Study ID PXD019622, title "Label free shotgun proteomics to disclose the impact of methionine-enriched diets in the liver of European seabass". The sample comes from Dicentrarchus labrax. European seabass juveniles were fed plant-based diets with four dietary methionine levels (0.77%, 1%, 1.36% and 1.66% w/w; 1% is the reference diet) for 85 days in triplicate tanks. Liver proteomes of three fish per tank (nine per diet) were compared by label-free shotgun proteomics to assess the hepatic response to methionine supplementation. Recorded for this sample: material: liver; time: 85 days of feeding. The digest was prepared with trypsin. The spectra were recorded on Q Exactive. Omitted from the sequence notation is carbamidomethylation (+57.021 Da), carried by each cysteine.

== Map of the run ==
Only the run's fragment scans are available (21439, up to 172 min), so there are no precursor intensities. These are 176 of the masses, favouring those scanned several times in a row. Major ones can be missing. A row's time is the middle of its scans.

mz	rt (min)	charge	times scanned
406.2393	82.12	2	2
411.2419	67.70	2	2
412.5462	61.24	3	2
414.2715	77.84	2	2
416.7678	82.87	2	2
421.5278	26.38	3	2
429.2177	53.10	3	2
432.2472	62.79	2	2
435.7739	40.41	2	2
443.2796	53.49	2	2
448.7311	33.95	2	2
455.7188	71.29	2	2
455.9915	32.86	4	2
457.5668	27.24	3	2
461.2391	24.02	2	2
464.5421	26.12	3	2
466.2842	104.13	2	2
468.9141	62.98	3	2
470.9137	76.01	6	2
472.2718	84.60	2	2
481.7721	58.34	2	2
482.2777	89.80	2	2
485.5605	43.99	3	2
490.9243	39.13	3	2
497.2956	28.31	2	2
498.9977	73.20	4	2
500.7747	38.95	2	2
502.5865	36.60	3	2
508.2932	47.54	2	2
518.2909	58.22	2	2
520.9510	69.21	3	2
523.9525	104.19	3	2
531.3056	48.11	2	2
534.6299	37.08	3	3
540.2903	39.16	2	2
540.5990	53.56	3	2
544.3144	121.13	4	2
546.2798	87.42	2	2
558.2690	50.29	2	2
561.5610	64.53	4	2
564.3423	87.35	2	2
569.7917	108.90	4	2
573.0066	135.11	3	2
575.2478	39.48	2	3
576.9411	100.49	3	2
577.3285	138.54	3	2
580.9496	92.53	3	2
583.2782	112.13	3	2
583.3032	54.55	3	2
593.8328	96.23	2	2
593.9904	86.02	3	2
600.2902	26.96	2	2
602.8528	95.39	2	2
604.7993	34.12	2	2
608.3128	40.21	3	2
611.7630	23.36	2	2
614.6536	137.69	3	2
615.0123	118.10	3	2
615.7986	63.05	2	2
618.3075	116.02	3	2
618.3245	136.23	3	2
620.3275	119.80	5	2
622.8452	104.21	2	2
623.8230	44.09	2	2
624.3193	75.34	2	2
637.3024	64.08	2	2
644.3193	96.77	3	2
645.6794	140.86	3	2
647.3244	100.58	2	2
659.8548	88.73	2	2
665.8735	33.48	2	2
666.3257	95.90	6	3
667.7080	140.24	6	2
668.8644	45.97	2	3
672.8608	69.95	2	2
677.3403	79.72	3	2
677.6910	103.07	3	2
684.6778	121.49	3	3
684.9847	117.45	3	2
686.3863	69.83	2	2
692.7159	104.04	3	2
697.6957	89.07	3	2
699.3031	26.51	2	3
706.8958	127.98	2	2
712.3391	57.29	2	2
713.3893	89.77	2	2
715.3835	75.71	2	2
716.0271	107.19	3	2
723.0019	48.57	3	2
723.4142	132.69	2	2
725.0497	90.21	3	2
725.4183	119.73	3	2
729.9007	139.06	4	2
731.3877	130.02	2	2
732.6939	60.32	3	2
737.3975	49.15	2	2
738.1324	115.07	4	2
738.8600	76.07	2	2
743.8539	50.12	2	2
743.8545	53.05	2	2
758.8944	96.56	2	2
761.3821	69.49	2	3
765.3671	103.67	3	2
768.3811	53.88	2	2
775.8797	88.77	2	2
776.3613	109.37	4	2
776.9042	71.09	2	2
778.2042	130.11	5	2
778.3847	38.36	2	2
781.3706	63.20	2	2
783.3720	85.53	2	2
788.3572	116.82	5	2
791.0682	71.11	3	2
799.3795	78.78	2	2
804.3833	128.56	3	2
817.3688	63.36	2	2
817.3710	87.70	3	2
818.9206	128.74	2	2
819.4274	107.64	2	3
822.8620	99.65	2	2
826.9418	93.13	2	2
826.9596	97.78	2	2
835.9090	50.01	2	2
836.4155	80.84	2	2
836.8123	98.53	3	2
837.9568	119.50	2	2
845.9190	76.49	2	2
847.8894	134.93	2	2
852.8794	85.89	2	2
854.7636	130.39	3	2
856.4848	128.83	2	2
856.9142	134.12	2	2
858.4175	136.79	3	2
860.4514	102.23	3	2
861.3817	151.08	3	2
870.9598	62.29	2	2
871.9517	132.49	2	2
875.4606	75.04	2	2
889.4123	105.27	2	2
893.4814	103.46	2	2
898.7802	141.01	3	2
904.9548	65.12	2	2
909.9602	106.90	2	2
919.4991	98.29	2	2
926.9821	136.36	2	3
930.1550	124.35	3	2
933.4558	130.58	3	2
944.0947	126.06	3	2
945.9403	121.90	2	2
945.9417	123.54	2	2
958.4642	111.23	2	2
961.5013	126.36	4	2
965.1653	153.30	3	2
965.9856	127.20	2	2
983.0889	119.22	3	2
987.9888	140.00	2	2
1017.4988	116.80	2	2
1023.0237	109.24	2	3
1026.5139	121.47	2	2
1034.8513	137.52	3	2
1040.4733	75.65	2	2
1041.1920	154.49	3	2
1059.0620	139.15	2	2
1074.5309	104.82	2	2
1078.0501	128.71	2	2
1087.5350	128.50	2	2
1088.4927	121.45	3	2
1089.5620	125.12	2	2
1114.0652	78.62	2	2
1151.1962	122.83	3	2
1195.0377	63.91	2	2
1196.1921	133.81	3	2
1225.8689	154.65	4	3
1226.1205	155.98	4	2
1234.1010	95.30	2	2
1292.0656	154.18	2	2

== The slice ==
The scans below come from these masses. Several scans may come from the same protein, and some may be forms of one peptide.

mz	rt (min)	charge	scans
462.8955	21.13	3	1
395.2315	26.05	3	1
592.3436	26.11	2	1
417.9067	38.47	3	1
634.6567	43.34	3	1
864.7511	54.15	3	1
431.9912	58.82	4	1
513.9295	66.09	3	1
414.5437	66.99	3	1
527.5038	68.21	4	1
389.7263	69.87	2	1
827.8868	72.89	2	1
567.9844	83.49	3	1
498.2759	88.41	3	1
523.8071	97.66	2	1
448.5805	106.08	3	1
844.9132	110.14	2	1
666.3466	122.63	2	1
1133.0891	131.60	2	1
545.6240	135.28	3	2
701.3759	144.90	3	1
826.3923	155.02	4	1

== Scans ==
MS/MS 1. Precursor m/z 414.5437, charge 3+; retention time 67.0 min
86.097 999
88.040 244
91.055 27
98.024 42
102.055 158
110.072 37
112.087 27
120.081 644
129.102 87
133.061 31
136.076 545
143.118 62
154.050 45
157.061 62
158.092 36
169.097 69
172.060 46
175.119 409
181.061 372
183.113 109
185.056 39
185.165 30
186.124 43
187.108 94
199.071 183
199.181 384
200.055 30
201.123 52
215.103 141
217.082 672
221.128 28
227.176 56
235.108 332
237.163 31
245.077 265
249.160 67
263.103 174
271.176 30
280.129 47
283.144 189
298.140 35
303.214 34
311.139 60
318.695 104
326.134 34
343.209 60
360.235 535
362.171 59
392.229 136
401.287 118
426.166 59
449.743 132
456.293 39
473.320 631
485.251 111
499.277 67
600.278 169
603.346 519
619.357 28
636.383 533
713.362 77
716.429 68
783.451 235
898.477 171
Peak identities:
175.119,y1
303.214,y2
360.235,y3
473.320,y4
237.163,y4(2+)
636.383,y5
318.695,y5(2+)
783.451,y6
392.229,y6(2+)
898.477,y7
449.743,y7(2+)
499.277,y8(2+)
245.077,b2
158.092,y1-NH3
343.209,y3-NH3
456.293,y4-NH3
619.357,y5-NH3
326.134,b3-H2O
88.040,a1
217.082,a2
186.124,internal-GK
187.108,internal-VD-CO
215.103,internal-VD
235.108,internal-DF-CO
263.103,internal-DF
283.144,internal-FY-CO
311.139,internal-FY
362.171,internal-VDF
426.166,internal-DFY
86.097,imm(L/I)
102.055,imm(E)
112.087,imm(R-NH3)
120.081,imm(F)
136.076,imm(Y)
Likeliest peptide: DEVDFYLGKR
Estimated confidence: 0.99

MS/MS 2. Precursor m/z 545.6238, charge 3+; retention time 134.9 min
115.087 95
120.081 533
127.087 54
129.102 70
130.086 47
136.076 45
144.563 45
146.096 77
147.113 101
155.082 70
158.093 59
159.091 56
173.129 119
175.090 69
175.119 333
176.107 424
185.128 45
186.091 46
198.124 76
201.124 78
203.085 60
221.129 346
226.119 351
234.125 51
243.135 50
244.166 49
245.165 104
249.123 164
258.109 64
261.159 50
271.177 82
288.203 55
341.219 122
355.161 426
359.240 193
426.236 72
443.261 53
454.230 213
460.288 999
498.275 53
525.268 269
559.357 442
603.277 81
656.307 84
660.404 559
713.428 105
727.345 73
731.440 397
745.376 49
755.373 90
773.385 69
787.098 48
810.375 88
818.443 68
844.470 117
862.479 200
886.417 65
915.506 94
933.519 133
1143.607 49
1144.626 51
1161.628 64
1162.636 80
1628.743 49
Peak identities:
175.119,y1
288.203,y2
359.240,y3
460.288,y4
559.357,y5
660.404,y6
731.440,y7
862.479,y8
933.519,y9
1161.628,y11
249.123,b2
603.277,b5
773.385,b7
158.093,y1-NH3
271.177,y2-NH3
443.261,y4-NH3
713.428,y7-H2O
844.470,y8-H2O
915.506,y9-H2O
755.373,b7-H2O
886.417,b8-H2O
221.129,a2
173.129,internal-TV-CO
175.090,internal-AM-CO
185.128,internal-AL
198.124,internal-PQ-CO
201.124,internal-TV
203.085,internal-AM
226.119,internal-PQ
258.109,internal-QE
355.161,internal-PQE
454.230,internal-PQEV
525.268,internal-PQEVA
656.307,internal-PQEVAM
120.081,imm(F)
1162.636,y11 isotope
Likeliest peptide: FTPQEVAMATVTALR
Estimated confidence: 0.99

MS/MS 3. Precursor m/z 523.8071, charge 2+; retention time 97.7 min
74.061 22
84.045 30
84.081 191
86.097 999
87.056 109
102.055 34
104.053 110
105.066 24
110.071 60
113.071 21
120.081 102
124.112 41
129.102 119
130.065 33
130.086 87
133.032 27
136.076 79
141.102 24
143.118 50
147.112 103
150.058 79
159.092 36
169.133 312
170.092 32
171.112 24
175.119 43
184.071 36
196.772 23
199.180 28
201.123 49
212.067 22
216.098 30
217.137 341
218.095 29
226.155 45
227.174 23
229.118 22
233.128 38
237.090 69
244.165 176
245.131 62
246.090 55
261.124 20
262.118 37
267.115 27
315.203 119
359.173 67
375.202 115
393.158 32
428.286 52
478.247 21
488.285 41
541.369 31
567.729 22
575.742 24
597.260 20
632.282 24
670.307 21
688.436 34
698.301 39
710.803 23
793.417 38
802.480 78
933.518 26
Peak identities:
147.112,y1
244.165,y2
315.203,y3
428.286,y4
541.369,y5
688.436,y6
802.480,y7
933.518,y8
245.131,b2
359.173,b3
129.102,y1-H2O
130.086,y1-NH3
226.155,y2-H2O
217.137,a2
199.180,internal-LI-CO
218.095,internal-MN-CO
227.174,internal-LI
246.090,internal-MN
262.118,internal-NF
375.202,internal-NFL
393.158,internal-MNF
488.285,internal-NFLI
84.081,imm(K-NH3)
86.097,imm(L/I)
87.056,imm(N)
104.053,imm(M)
120.081,imm(F)
Likeliest peptide: IMNFLIAPK
Estimated confidence: 0.99

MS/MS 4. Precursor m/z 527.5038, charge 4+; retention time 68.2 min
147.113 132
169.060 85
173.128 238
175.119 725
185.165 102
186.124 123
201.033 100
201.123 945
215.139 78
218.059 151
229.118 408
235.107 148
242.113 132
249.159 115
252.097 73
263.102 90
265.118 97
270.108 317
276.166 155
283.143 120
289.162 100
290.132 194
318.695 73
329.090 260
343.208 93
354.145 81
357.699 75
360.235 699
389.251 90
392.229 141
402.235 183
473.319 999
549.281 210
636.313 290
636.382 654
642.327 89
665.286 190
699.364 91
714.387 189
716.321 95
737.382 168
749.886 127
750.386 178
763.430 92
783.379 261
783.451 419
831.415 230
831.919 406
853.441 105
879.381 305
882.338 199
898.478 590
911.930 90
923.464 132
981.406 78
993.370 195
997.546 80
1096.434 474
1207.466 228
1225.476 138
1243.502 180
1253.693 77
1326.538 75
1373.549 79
Relative to scan 1, the neutral mass is about 865.38 Da heavier. The peaks in common include scan 1's y1, y3, y4, y5, y5(2+), y6, y6(2+) and y7.
Peak identities:
175.119,y1
360.235,y3
473.319,y4
636.382,y5
318.695,y5(2+)
783.451,y6
392.229,y6(2+)
898.478,y7
997.546,y8
699.364,y11(2+)
749.886,y12(2+)
831.415,y13(2+)
229.118,b2
981.406,b8
343.208,y3-NH3
201.123,a2
186.124,internal-GK
218.059,internal-GC
235.107,internal-DF-CO
263.102,internal-DF
265.118,internal-YT
750.386,y12(2+) isotope
831.919,y13(2+) isotope
Likeliest peptide: VEGCYTRDEVDFYLGKR
Estimated confidence: 0.99

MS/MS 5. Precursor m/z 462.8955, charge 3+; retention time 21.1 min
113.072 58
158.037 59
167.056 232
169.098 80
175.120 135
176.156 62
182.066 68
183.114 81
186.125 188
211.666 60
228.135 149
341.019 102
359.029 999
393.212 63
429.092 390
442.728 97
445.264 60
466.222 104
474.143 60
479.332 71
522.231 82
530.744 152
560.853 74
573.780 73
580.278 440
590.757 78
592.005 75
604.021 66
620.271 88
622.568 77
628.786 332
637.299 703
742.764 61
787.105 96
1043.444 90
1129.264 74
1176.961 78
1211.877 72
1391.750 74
Peak identities:
175.120,y1
445.264,y3
466.222,y7(2+)
530.744,y8(2+)
580.278,y9(2+)
637.299,y10(2+)
228.135,b2
1043.444,y8-NH3
522.231,y8-NH3(2+)
628.786,y10-NH3(2+)
Likeliest peptide: INVENNEENRR
Estimated confidence: 0.99

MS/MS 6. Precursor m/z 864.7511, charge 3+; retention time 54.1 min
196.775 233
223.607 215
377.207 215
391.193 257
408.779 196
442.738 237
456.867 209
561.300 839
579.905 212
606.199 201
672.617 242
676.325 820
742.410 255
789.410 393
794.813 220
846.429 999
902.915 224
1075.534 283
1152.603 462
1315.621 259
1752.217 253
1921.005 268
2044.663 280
Peak identities:
391.193,y3
561.300,y5
676.325,y6
789.410,y7
846.429,y8
1075.534,y10
742.410,b8
1315.621,b14
Likeliest peptide: VDKGTAGLNGTDGETTTQGLDGLSER
Estimated confidence: 0.90

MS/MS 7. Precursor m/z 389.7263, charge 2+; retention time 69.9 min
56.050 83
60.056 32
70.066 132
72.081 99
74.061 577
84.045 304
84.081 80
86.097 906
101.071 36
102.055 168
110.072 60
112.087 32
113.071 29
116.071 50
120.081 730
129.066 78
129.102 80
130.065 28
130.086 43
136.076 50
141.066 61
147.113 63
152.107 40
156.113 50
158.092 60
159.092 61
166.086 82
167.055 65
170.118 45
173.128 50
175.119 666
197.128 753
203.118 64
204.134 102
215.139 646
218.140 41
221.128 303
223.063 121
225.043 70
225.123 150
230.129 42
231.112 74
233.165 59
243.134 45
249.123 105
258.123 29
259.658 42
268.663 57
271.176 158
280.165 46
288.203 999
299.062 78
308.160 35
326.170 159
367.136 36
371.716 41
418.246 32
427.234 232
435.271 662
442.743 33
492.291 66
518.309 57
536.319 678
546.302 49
Peak identities: -
Likeliest peptide: unknown

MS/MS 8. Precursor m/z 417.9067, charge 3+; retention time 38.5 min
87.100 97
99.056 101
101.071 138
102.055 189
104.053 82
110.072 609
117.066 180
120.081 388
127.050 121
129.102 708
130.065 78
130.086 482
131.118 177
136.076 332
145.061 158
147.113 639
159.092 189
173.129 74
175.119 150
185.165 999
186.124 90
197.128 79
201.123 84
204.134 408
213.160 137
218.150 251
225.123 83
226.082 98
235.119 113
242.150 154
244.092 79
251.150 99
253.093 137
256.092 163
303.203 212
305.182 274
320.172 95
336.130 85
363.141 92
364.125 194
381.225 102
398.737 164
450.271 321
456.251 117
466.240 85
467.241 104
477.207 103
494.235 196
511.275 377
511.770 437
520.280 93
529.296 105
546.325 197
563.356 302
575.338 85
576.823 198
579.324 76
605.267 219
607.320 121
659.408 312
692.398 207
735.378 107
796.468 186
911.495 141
Peak identities:
147.113,y1
218.150,y2
305.182,y3
546.325,y5
659.408,y6
796.468,y7
398.737,y7(2+)
911.495,y8
520.280,y9(2+)
576.823,y10(2+)
213.160,b2
129.102,y1-H2O
130.086,y1-NH3
201.123,y2-NH3
529.296,y5-NH3
511.275,y9-H2O(2+)
511.770,y9-NH3(2+)
185.165,a2
242.150,internal-LQ
244.092,internal-QD
251.150,internal-HL
253.093,internal-DH
494.235,internal-LQDH
101.071,imm(Q)
110.072,imm(H)
Likeliest peptide: VLQDHLQLSAK
Estimated confidence: 0.99

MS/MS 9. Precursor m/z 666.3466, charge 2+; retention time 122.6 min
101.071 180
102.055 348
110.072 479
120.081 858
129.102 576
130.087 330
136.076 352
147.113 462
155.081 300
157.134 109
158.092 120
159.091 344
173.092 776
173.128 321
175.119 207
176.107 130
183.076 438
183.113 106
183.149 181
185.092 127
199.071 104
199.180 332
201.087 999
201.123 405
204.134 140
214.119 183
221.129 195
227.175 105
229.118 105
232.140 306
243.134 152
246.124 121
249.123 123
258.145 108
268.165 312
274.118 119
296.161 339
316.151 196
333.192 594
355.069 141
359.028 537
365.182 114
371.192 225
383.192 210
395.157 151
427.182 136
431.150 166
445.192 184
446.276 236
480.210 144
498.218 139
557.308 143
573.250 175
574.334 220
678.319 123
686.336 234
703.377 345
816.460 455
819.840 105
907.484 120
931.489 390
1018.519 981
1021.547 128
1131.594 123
Peak identities:
147.113,y1
333.192,y2
446.276,y3
574.334,y4
703.377,y5
816.460,y6
931.489,y7
1018.519,y8
1131.594,y9
201.087,b2
129.102,y1-H2O
130.087,y1-NH3
557.308,y4-NH3
183.076,b2-H2O
296.161,b3-H2O
383.192,b4-H2O
498.218,b5-H2O
102.055,a1
173.092,a2
173.128,internal-IS-CO
183.113,internal-IS-H2O
201.123,internal-IS
229.118,internal-DL
243.134,internal-LE
316.151,internal-ISD
371.192,internal-LEQ
445.192,internal-SDLE
101.071,imm(Q)
159.091,imm(W)
Likeliest peptide: EAISDLEQLWK
Estimated confidence: 0.99

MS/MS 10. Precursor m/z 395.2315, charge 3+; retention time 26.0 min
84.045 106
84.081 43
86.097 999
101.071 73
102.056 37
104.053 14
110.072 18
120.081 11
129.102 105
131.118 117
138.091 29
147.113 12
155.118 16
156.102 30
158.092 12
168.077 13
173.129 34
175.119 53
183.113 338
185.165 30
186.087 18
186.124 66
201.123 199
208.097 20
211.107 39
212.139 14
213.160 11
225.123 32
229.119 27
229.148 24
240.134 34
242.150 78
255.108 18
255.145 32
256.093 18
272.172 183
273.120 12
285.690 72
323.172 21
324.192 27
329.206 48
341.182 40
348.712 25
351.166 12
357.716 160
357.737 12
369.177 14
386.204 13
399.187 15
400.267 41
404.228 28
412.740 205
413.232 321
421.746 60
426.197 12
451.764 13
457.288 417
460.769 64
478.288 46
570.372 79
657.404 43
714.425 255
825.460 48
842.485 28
Peak identities:
175.119,y1
272.172,y2
400.267,y3
457.288,y4
229.148,y4(2+)
570.372,y5
285.690,y5(2+)
657.404,y6
329.206,y6(2+)
714.425,y7
357.716,y7(2+)
842.485,y8
421.746,y8(2+)
478.288,y9(2+)
229.119,b2
158.092,y1-NH3
255.145,y2-NH3
348.712,y7-H2O(2+)
825.460,y8-NH3
412.740,y8-H2O(2+)
413.232,y8-NH3(2+)
211.107,b2-H2O
324.192,b3-H2O
102.056,a1
201.123,a2
185.165,internal-VL-CO
186.087,internal-QG
186.124,internal-GK
213.160,internal-VL
242.150,internal-LQ
255.108,internal-QGS-H2O
273.120,internal-QGS
386.204,internal-LQGS
84.045,imm(E-H2O)
84.081,imm(K-NH3)
86.097,imm(L/I)
101.071,imm(Q)
Likeliest peptide: EVLQGSLGKPR
Estimated confidence: 0.99

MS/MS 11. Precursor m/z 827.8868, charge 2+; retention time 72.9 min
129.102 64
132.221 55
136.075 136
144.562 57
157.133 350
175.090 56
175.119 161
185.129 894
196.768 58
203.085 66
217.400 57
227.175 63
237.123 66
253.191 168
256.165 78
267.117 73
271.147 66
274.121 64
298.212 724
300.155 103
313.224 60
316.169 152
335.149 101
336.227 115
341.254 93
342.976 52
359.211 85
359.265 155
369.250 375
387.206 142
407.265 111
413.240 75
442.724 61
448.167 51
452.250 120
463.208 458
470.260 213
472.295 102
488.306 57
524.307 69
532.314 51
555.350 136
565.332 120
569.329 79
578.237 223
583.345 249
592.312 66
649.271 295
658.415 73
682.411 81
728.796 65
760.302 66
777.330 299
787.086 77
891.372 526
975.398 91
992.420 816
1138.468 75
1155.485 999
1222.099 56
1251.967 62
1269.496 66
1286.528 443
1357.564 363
Peak identities:
175.119,y1
335.149,y2
463.208,y3
578.237,y4
649.271,y5
777.330,y6
891.372,y7
992.420,y8
1155.485,y9
1286.528,y10
1357.564,y11
185.129,b2
298.212,b3
369.250,b4
760.302,y6-NH3
975.398,y8-NH3
1138.468,y9-NH3
1269.496,y10-NH3
157.133,a2
341.254,a4
175.090,internal-AM-CO
203.085,internal-AM
227.175,internal-LL
316.169,internal-LAM
136.075,imm(Y)
Likeliest peptide: ALLAMYTNQADQCR
Estimated confidence: 0.99

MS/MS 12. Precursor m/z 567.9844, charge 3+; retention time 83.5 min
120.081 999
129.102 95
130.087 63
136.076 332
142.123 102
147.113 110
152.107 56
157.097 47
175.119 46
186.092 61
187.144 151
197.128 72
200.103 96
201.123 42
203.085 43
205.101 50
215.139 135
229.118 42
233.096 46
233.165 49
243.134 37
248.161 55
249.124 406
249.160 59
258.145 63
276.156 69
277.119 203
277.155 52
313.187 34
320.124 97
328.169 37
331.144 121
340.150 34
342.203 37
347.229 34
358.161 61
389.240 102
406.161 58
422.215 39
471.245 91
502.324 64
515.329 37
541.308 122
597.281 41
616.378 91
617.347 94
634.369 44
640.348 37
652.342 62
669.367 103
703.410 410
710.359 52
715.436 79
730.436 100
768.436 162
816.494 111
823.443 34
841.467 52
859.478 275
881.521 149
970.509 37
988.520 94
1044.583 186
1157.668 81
Peak identities:
147.113,y1
248.161,y2
347.229,y3
541.308,y5
669.367,y6
768.436,y7
881.521,y8
1044.583,y9
1157.668,y10
215.139,b2
129.102,y1-H2O
130.087,y1-NH3
652.342,y6-NH3
197.128,b2-H2O
328.169,b3-H2O
640.348,b6-H2O
187.144,a2
313.187,internal-AQL
331.144,internal-MAQ
422.215,internal-VQGH
136.076,imm(Y)
Likeliest peptide: LTMAQLYLVQGHVTK
Estimated confidence: 0.99

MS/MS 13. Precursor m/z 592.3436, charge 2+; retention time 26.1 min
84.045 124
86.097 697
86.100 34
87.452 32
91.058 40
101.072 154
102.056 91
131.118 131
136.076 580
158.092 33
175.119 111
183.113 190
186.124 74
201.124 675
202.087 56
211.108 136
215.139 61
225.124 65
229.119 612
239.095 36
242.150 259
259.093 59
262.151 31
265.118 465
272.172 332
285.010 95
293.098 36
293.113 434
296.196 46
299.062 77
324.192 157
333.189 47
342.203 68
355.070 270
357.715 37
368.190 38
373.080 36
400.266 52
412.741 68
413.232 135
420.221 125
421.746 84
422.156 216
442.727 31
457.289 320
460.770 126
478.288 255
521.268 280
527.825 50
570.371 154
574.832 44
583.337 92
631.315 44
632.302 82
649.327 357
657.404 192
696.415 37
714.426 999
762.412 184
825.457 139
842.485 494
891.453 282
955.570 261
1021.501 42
Same neutral mass as scan 10, in a different charge state and at about the same time. The peaks in common include scan 10's y4, y5, y6, y7, y7(2+), y8, y8(2+) and y9(2+).
Peak identities:
175.119,y1
272.172,y2
400.266,y3
457.289,y4
570.371,y5
657.404,y6
714.426,y7
357.715,y7(2+)
842.485,y8
421.746,y8(2+)
955.570,y9
478.288,y9(2+)
527.825,y10(2+)
229.119,b2
342.203,b3
158.092,y1-NH3
696.415,y7-H2O
825.457,y8-NH3
412.741,y8-H2O(2+)
413.232,y8-NH3(2+)
211.108,b2-H2O
324.192,b3-H2O
102.056,a1
201.124,a2
583.337,p-H2O(2+)
186.124,internal-GK
242.150,internal-LQ
84.045,imm(E-H2O)
86.097,imm(L/I)
101.072,imm(Q)
Likeliest peptide: EVLQGSLGKPR
Estimated confidence: 0.99

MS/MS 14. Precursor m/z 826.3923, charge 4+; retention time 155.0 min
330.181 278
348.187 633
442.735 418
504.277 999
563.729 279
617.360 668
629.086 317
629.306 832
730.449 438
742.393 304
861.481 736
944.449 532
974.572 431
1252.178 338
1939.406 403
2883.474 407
Peak identities:
348.187,y3
504.277,y5
617.360,y6
730.449,y7
861.481,y8
974.572,y9
629.306,b6
742.393,b7
944.449,b9
330.181,y3-H2O
Likeliest peptide: IACANVLSDLYAMGVTECDNMLMLLGVSNK
Estimated confidence: 0.90

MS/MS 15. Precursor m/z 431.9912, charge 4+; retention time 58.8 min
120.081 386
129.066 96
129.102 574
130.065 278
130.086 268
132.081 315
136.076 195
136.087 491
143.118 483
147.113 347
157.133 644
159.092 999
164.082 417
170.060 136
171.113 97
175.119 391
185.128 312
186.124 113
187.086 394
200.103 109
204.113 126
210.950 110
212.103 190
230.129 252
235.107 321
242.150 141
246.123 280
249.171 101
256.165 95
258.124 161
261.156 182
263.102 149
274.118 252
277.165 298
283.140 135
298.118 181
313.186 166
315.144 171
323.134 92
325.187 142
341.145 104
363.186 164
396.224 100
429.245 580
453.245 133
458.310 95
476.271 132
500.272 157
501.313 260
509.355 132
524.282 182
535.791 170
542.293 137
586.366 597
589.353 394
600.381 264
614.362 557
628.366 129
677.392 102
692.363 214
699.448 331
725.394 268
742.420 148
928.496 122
Peak identities:
147.113,y1
261.156,y2
429.245,y4
614.362,y6
742.420,y7
928.496,y8
500.272,y9(2+)
535.791,y10(2+)
185.128,b2
313.186,b3
542.293,b6
129.102,y1-H2O
130.086,y1-NH3
725.394,y7-NH3
453.245,b5-H2O
524.282,b6-H2O
157.133,a2
256.165,internal-ALA
283.140,internal-PAN
159.092,imm(W)
Likeliest peptide: ALQASALAAWQGKPANK
Estimated confidence: 0.99

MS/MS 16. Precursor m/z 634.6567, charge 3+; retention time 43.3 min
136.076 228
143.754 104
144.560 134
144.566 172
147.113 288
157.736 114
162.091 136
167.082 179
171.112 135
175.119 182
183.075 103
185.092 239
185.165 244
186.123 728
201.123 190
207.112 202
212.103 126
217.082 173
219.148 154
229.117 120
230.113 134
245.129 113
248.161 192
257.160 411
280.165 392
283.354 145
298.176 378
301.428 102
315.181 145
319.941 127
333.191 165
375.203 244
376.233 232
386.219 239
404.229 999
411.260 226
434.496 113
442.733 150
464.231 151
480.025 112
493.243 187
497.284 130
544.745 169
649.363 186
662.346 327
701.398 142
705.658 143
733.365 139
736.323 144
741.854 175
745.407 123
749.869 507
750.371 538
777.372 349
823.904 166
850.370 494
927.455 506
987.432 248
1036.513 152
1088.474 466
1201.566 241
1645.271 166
Peak identities:
147.113,y1
248.161,y2
493.243,y4
736.323,y6
850.370,y7
987.432,y8
1088.474,y9
544.745,y9(2+)
1201.566,y10
749.869,y13(2+)
257.160,b3
404.229,b4
701.398,b7
386.219,b4-H2O
376.233,a4
280.165,internal-PSL-H2O
298.176,internal-PSL
333.191,internal-GKF
411.260,internal-PSLL
649.363,internal-PSLLTH
750.371,y13(2+) isotope
Likeliest peptide: AGKFPSLLTHNENMNTK
Estimated confidence: 0.99

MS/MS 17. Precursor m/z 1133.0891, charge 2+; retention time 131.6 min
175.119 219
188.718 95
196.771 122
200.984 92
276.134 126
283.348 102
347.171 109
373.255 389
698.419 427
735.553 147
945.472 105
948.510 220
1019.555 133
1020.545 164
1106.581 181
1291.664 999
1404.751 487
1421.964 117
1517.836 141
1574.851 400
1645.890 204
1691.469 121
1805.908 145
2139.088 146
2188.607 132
Peak identities:
175.119,y1
373.255,y3
698.419,y6
948.510,y8
1019.555,y9
1106.581,y10
1291.664,y12
1404.751,y13
1517.836,y14
1574.851,y15
1645.890,y16
1805.908,y17
276.134,internal-AFG
347.171,internal-AFGA
Likeliest peptide: LAFGACAGLIGQSASYPLDVVR
Estimated confidence: 0.99

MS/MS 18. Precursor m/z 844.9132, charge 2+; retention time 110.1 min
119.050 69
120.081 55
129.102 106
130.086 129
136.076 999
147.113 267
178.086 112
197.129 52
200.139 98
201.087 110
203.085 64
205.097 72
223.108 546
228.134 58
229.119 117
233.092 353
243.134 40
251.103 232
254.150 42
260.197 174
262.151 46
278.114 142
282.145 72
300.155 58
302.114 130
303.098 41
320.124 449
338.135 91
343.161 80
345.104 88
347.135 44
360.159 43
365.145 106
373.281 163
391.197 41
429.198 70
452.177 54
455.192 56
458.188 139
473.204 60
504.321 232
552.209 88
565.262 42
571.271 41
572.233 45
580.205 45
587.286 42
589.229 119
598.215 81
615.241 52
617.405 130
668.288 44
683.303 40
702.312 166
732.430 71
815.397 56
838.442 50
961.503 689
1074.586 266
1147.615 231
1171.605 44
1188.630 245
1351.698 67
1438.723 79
Peak identities:
147.113,y1
260.197,y2
373.281,y3
504.321,y4
617.405,y5
732.430,y6
961.503,y8
1074.586,y9
1188.630,y10
1351.698,y11
1438.723,y12
251.103,b2
338.135,b3
615.241,b5
129.102,y1-H2O
130.086,y1-NH3
1171.605,y10-NH3
233.092,b2-H2O
320.124,b3-H2O
598.215,b5-NH3
223.108,a2
200.139,internal-NI-CO
228.134,internal-NI
229.119,internal-ID
278.114,internal-YN
343.161,internal-NID
345.104,internal-DND
347.135,internal-SYN-H2O
360.159,internal-DIM
365.145,internal-SYN
391.197,internal-YNI
452.177,internal-SSYN
458.188,internal-IDND
136.076,imm(Y)
Likeliest peptide: YSSYNIDNDIMLIK
Estimated confidence: 0.99

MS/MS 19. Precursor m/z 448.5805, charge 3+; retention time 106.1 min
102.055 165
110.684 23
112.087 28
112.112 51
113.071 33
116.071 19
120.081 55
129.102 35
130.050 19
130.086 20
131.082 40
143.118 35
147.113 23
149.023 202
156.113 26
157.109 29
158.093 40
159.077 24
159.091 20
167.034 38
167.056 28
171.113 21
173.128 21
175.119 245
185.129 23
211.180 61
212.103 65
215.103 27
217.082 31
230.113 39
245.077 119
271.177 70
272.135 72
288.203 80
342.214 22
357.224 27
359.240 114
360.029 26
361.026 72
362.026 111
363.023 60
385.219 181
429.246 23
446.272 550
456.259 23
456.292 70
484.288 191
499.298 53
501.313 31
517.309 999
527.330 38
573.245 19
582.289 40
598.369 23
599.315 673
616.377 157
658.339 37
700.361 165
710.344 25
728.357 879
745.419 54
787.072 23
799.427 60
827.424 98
Peak identities:
175.119,y1
288.203,y2
359.240,y3
446.272,y4
517.309,y5
616.377,y6
745.419,y7
272.135,b2
385.219,b3
484.288,b4
599.315,b5
728.357,b6
827.424,b7
157.109,y1-H2O
158.093,y1-NH3
271.177,y2-NH3
342.214,y3-NH3
429.246,y4-NH3
499.298,y5-H2O
598.369,y6-H2O
582.289,b5-NH3
710.344,b6-H2O
357.224,a3
456.292,a4
700.361,a6
799.427,a7
131.082,internal-AS-CO
143.118,internal-VA-CO
159.077,internal-AS
171.113,internal-VA
185.129,internal-AL
212.103,internal-ASA-H2O
215.103,internal-VD
217.082,internal-DE-CO
230.113,internal-ASA
245.077,internal-DE
102.055,imm(E)
112.087,imm(R-NH3)
Likeliest peptide: RDLVDEVASALR
Estimated confidence: 0.99

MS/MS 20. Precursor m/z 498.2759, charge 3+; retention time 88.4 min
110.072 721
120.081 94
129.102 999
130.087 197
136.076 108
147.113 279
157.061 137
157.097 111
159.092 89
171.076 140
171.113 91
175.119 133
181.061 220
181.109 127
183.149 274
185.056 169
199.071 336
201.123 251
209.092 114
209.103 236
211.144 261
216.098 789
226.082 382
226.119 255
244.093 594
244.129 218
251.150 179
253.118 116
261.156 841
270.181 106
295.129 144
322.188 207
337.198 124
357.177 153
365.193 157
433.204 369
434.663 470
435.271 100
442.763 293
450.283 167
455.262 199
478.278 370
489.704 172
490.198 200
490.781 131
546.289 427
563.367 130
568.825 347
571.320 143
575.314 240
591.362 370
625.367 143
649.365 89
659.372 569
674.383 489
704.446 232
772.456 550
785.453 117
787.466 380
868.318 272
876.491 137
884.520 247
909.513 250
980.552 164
Peak identities:
147.113,y1
261.156,y2
433.204,y4
546.289,y5
659.372,y6
772.456,y7
909.513,y8
455.262,y8(2+)
980.552,y9
490.781,y9(2+)
568.825,y11(2+)
625.367,y12(2+)
244.093,b2
357.177,b3
129.102,y1-H2O
130.087,y1-NH3
244.129,y2-NH3
226.082,b2-H2O
216.098,a2
157.097,internal-GV
171.113,internal-LG
181.109,internal-AH-CO
209.103,internal-AH
251.150,internal-HL
270.181,internal-LGV
322.188,internal-AHL
365.193,internal-GVAH
435.271,internal-AHLL
110.072,imm(H)
Likeliest peptide: NELGVAHLLLGDNK
Estimated confidence: 0.99

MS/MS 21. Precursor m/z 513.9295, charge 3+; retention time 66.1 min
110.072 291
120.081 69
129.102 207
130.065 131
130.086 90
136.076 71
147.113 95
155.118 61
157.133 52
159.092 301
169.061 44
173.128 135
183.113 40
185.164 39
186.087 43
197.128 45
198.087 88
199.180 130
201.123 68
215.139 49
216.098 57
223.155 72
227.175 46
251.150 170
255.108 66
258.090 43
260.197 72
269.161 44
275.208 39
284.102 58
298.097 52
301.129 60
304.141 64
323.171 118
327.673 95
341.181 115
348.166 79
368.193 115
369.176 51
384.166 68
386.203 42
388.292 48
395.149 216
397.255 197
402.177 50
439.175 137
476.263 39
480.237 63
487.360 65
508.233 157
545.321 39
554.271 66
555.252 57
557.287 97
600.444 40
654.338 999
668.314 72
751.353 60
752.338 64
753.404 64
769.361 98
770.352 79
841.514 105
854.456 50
Peak identities:
147.113,y1
260.197,y2
397.255,y3
557.287,y4
654.338,y5
327.673,y5(2+)
753.404,y6
854.456,y7
186.087,b2
386.203,b4
129.102,y1-H2O
130.086,y1-NH3
169.061,b2-NH3
255.108,b3-H2O
368.193,b4-H2O
369.176,b4-NH3
554.271,b5-H2O
555.252,b5-NH3
668.314,b6-H2O
769.361,b7-H2O
770.352,b7-NH3
173.128,internal-SI-CO
183.113,internal-SI-H2O
197.128,internal-VP
198.087,internal-NT-H2O
201.123,internal-SI
216.098,internal-NT
223.155,internal-HL-CO
251.150,internal-HL
258.090,internal-PC
298.097,internal-CH
301.129,internal-WN
384.166,internal-WNT-H2O
395.149,internal-PCH
402.177,internal-WNT
508.233,internal-PCHL
110.072,imm(H)
159.092,imm(W)
Likeliest peptide: QGSIWNTVPCHLK
Estimated confidence: 0.99

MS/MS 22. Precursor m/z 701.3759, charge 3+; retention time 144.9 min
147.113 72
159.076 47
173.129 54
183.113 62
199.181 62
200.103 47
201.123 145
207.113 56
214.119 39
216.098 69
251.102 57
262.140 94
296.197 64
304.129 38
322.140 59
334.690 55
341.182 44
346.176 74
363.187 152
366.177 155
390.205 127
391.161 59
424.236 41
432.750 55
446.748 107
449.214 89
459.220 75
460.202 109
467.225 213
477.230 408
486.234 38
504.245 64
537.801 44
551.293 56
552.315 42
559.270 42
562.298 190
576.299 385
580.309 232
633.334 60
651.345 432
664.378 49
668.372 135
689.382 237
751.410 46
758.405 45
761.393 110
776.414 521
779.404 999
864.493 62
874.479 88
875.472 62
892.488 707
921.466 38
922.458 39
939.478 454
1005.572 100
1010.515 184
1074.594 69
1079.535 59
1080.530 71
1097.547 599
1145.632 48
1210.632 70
Peak identities:
147.113,y1
262.140,y2
363.187,y3
477.230,y4
576.299,y5
689.382,y6
776.414,y7
939.478,y8
1010.515,y9
1097.547,y10
1210.632,y11
366.177,b3
467.225,b4
580.309,b5
651.345,b6
779.404,b7
390.205,b7(2+)
892.488,b8
446.748,b8(2+)
1005.572,b9
459.220,y4-H2O
460.202,y4-NH3
559.270,y5-NH3
758.405,y7-H2O
921.466,y8-H2O
922.458,y8-NH3
1079.535,y10-H2O
1080.530,y10-NH3
449.214,b4-H2O
562.298,b5-H2O
633.334,b6-H2O
761.393,b7-H2O
874.479,b8-H2O
1074.594,b10-H2O
537.801,b10-H2O(2+)
1145.632,b11-H2O
201.123,a2
552.315,a5
751.410,a7
864.493,a8
159.076,internal-SA
200.103,internal-AQ
214.119,internal-VN
216.098,internal-NT
251.102,internal-YS
304.129,internal-SAY-H2O
322.140,internal-SAY
Likeliest peptide: DIHTLAQLISAYSLVNTDK
Estimated confidence: 0.99

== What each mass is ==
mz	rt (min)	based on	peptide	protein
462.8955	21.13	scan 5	INVENNEENRR	aldob
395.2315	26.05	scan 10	EVLQGSLGKPR	rpl10a
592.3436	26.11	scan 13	EVLQGSLGKPR	rpl10a
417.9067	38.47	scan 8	VLQDHLQLSAK	Alpha-2-macroglobulin (A0A8P4G730)
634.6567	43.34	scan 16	AGKFPSLLTHNENMNTK	rpl10a
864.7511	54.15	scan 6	VDKGTAGLNGTDGETTTQGLDGLSER	aldob
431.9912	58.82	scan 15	ALQASALAAWQGKPANK	aldob
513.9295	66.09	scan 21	QGSIWNTVPCHLK	lman2
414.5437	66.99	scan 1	DEVDFYLGKR	Large ribosomal subunit protein eL33 (A0A8C4F476)
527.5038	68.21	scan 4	VEGCYTRDEVDFYLGKR	Large ribosomal subunit protein eL33 (A0A8C4F476)
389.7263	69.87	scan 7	unlabelled	-
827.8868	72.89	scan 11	ALLAMYTNQADQCR	srp72
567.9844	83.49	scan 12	LTMAQLYLVQGHVTK	srp72
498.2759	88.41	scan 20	NELGVAHLLLGDNK	Aspartyl/asparaginyl beta-hydroxylase (A0A8P4GI56)
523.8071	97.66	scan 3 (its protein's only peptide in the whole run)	IMNFLIAPK	DEK proto-oncogene (A0A8P4GK95) (rests on one peptide)
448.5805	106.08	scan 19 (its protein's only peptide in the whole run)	RDLVDEVASALR	fuca2 (rests on one peptide)
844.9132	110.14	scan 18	YSSYNIDNDIMLIK	trypsin (A0A8P4K5A2)
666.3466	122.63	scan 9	EAISDLEQLWK	srp72
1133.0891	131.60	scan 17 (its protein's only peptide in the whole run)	LAFGACAGLIGQSASYPLDVVR	Mitochondrial coenzyme A transporter SLC25A42 (A0A8C4FDX3) (rests on one peptide)
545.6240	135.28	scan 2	FTPQEVAMATVTALR	aldob
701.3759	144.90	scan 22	DIHTLAQLISAYSLVNTDK	srp72
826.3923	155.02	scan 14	IACANVLSDLYAMGVTECDNMLMLLGVSNK	sephs1

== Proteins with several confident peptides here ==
- Scans 1 and 4: 2 peptides of Large ribosomal subunit protein eL33 (A0A8C4F476). These scans cover residues 109-125 of its 189 residues.
- Scans 2, 5, 6 and 15: 4 peptides of Fructose-bisphosphate aldolase (aldob, A0A8C4EGH7). These scans cover residues 95-105, 157-182, 292-306 and 353-369 of its 412 residues.
- Scans 9, 11, 12 and 22: 4 peptides of Signal recognition particle subunit SRP72 (srp72, A0A8C4EPP8). These scans cover residues 312-325, 378-392, 466-476 and 481-499 of its 673 residues.
- Scans 10, 13 and 16: 2 peptides of Ribosomal protein (rpl10a, A0A8C4GSZ2). These scans cover residues 15-25 and 130-146 of its 216 residues.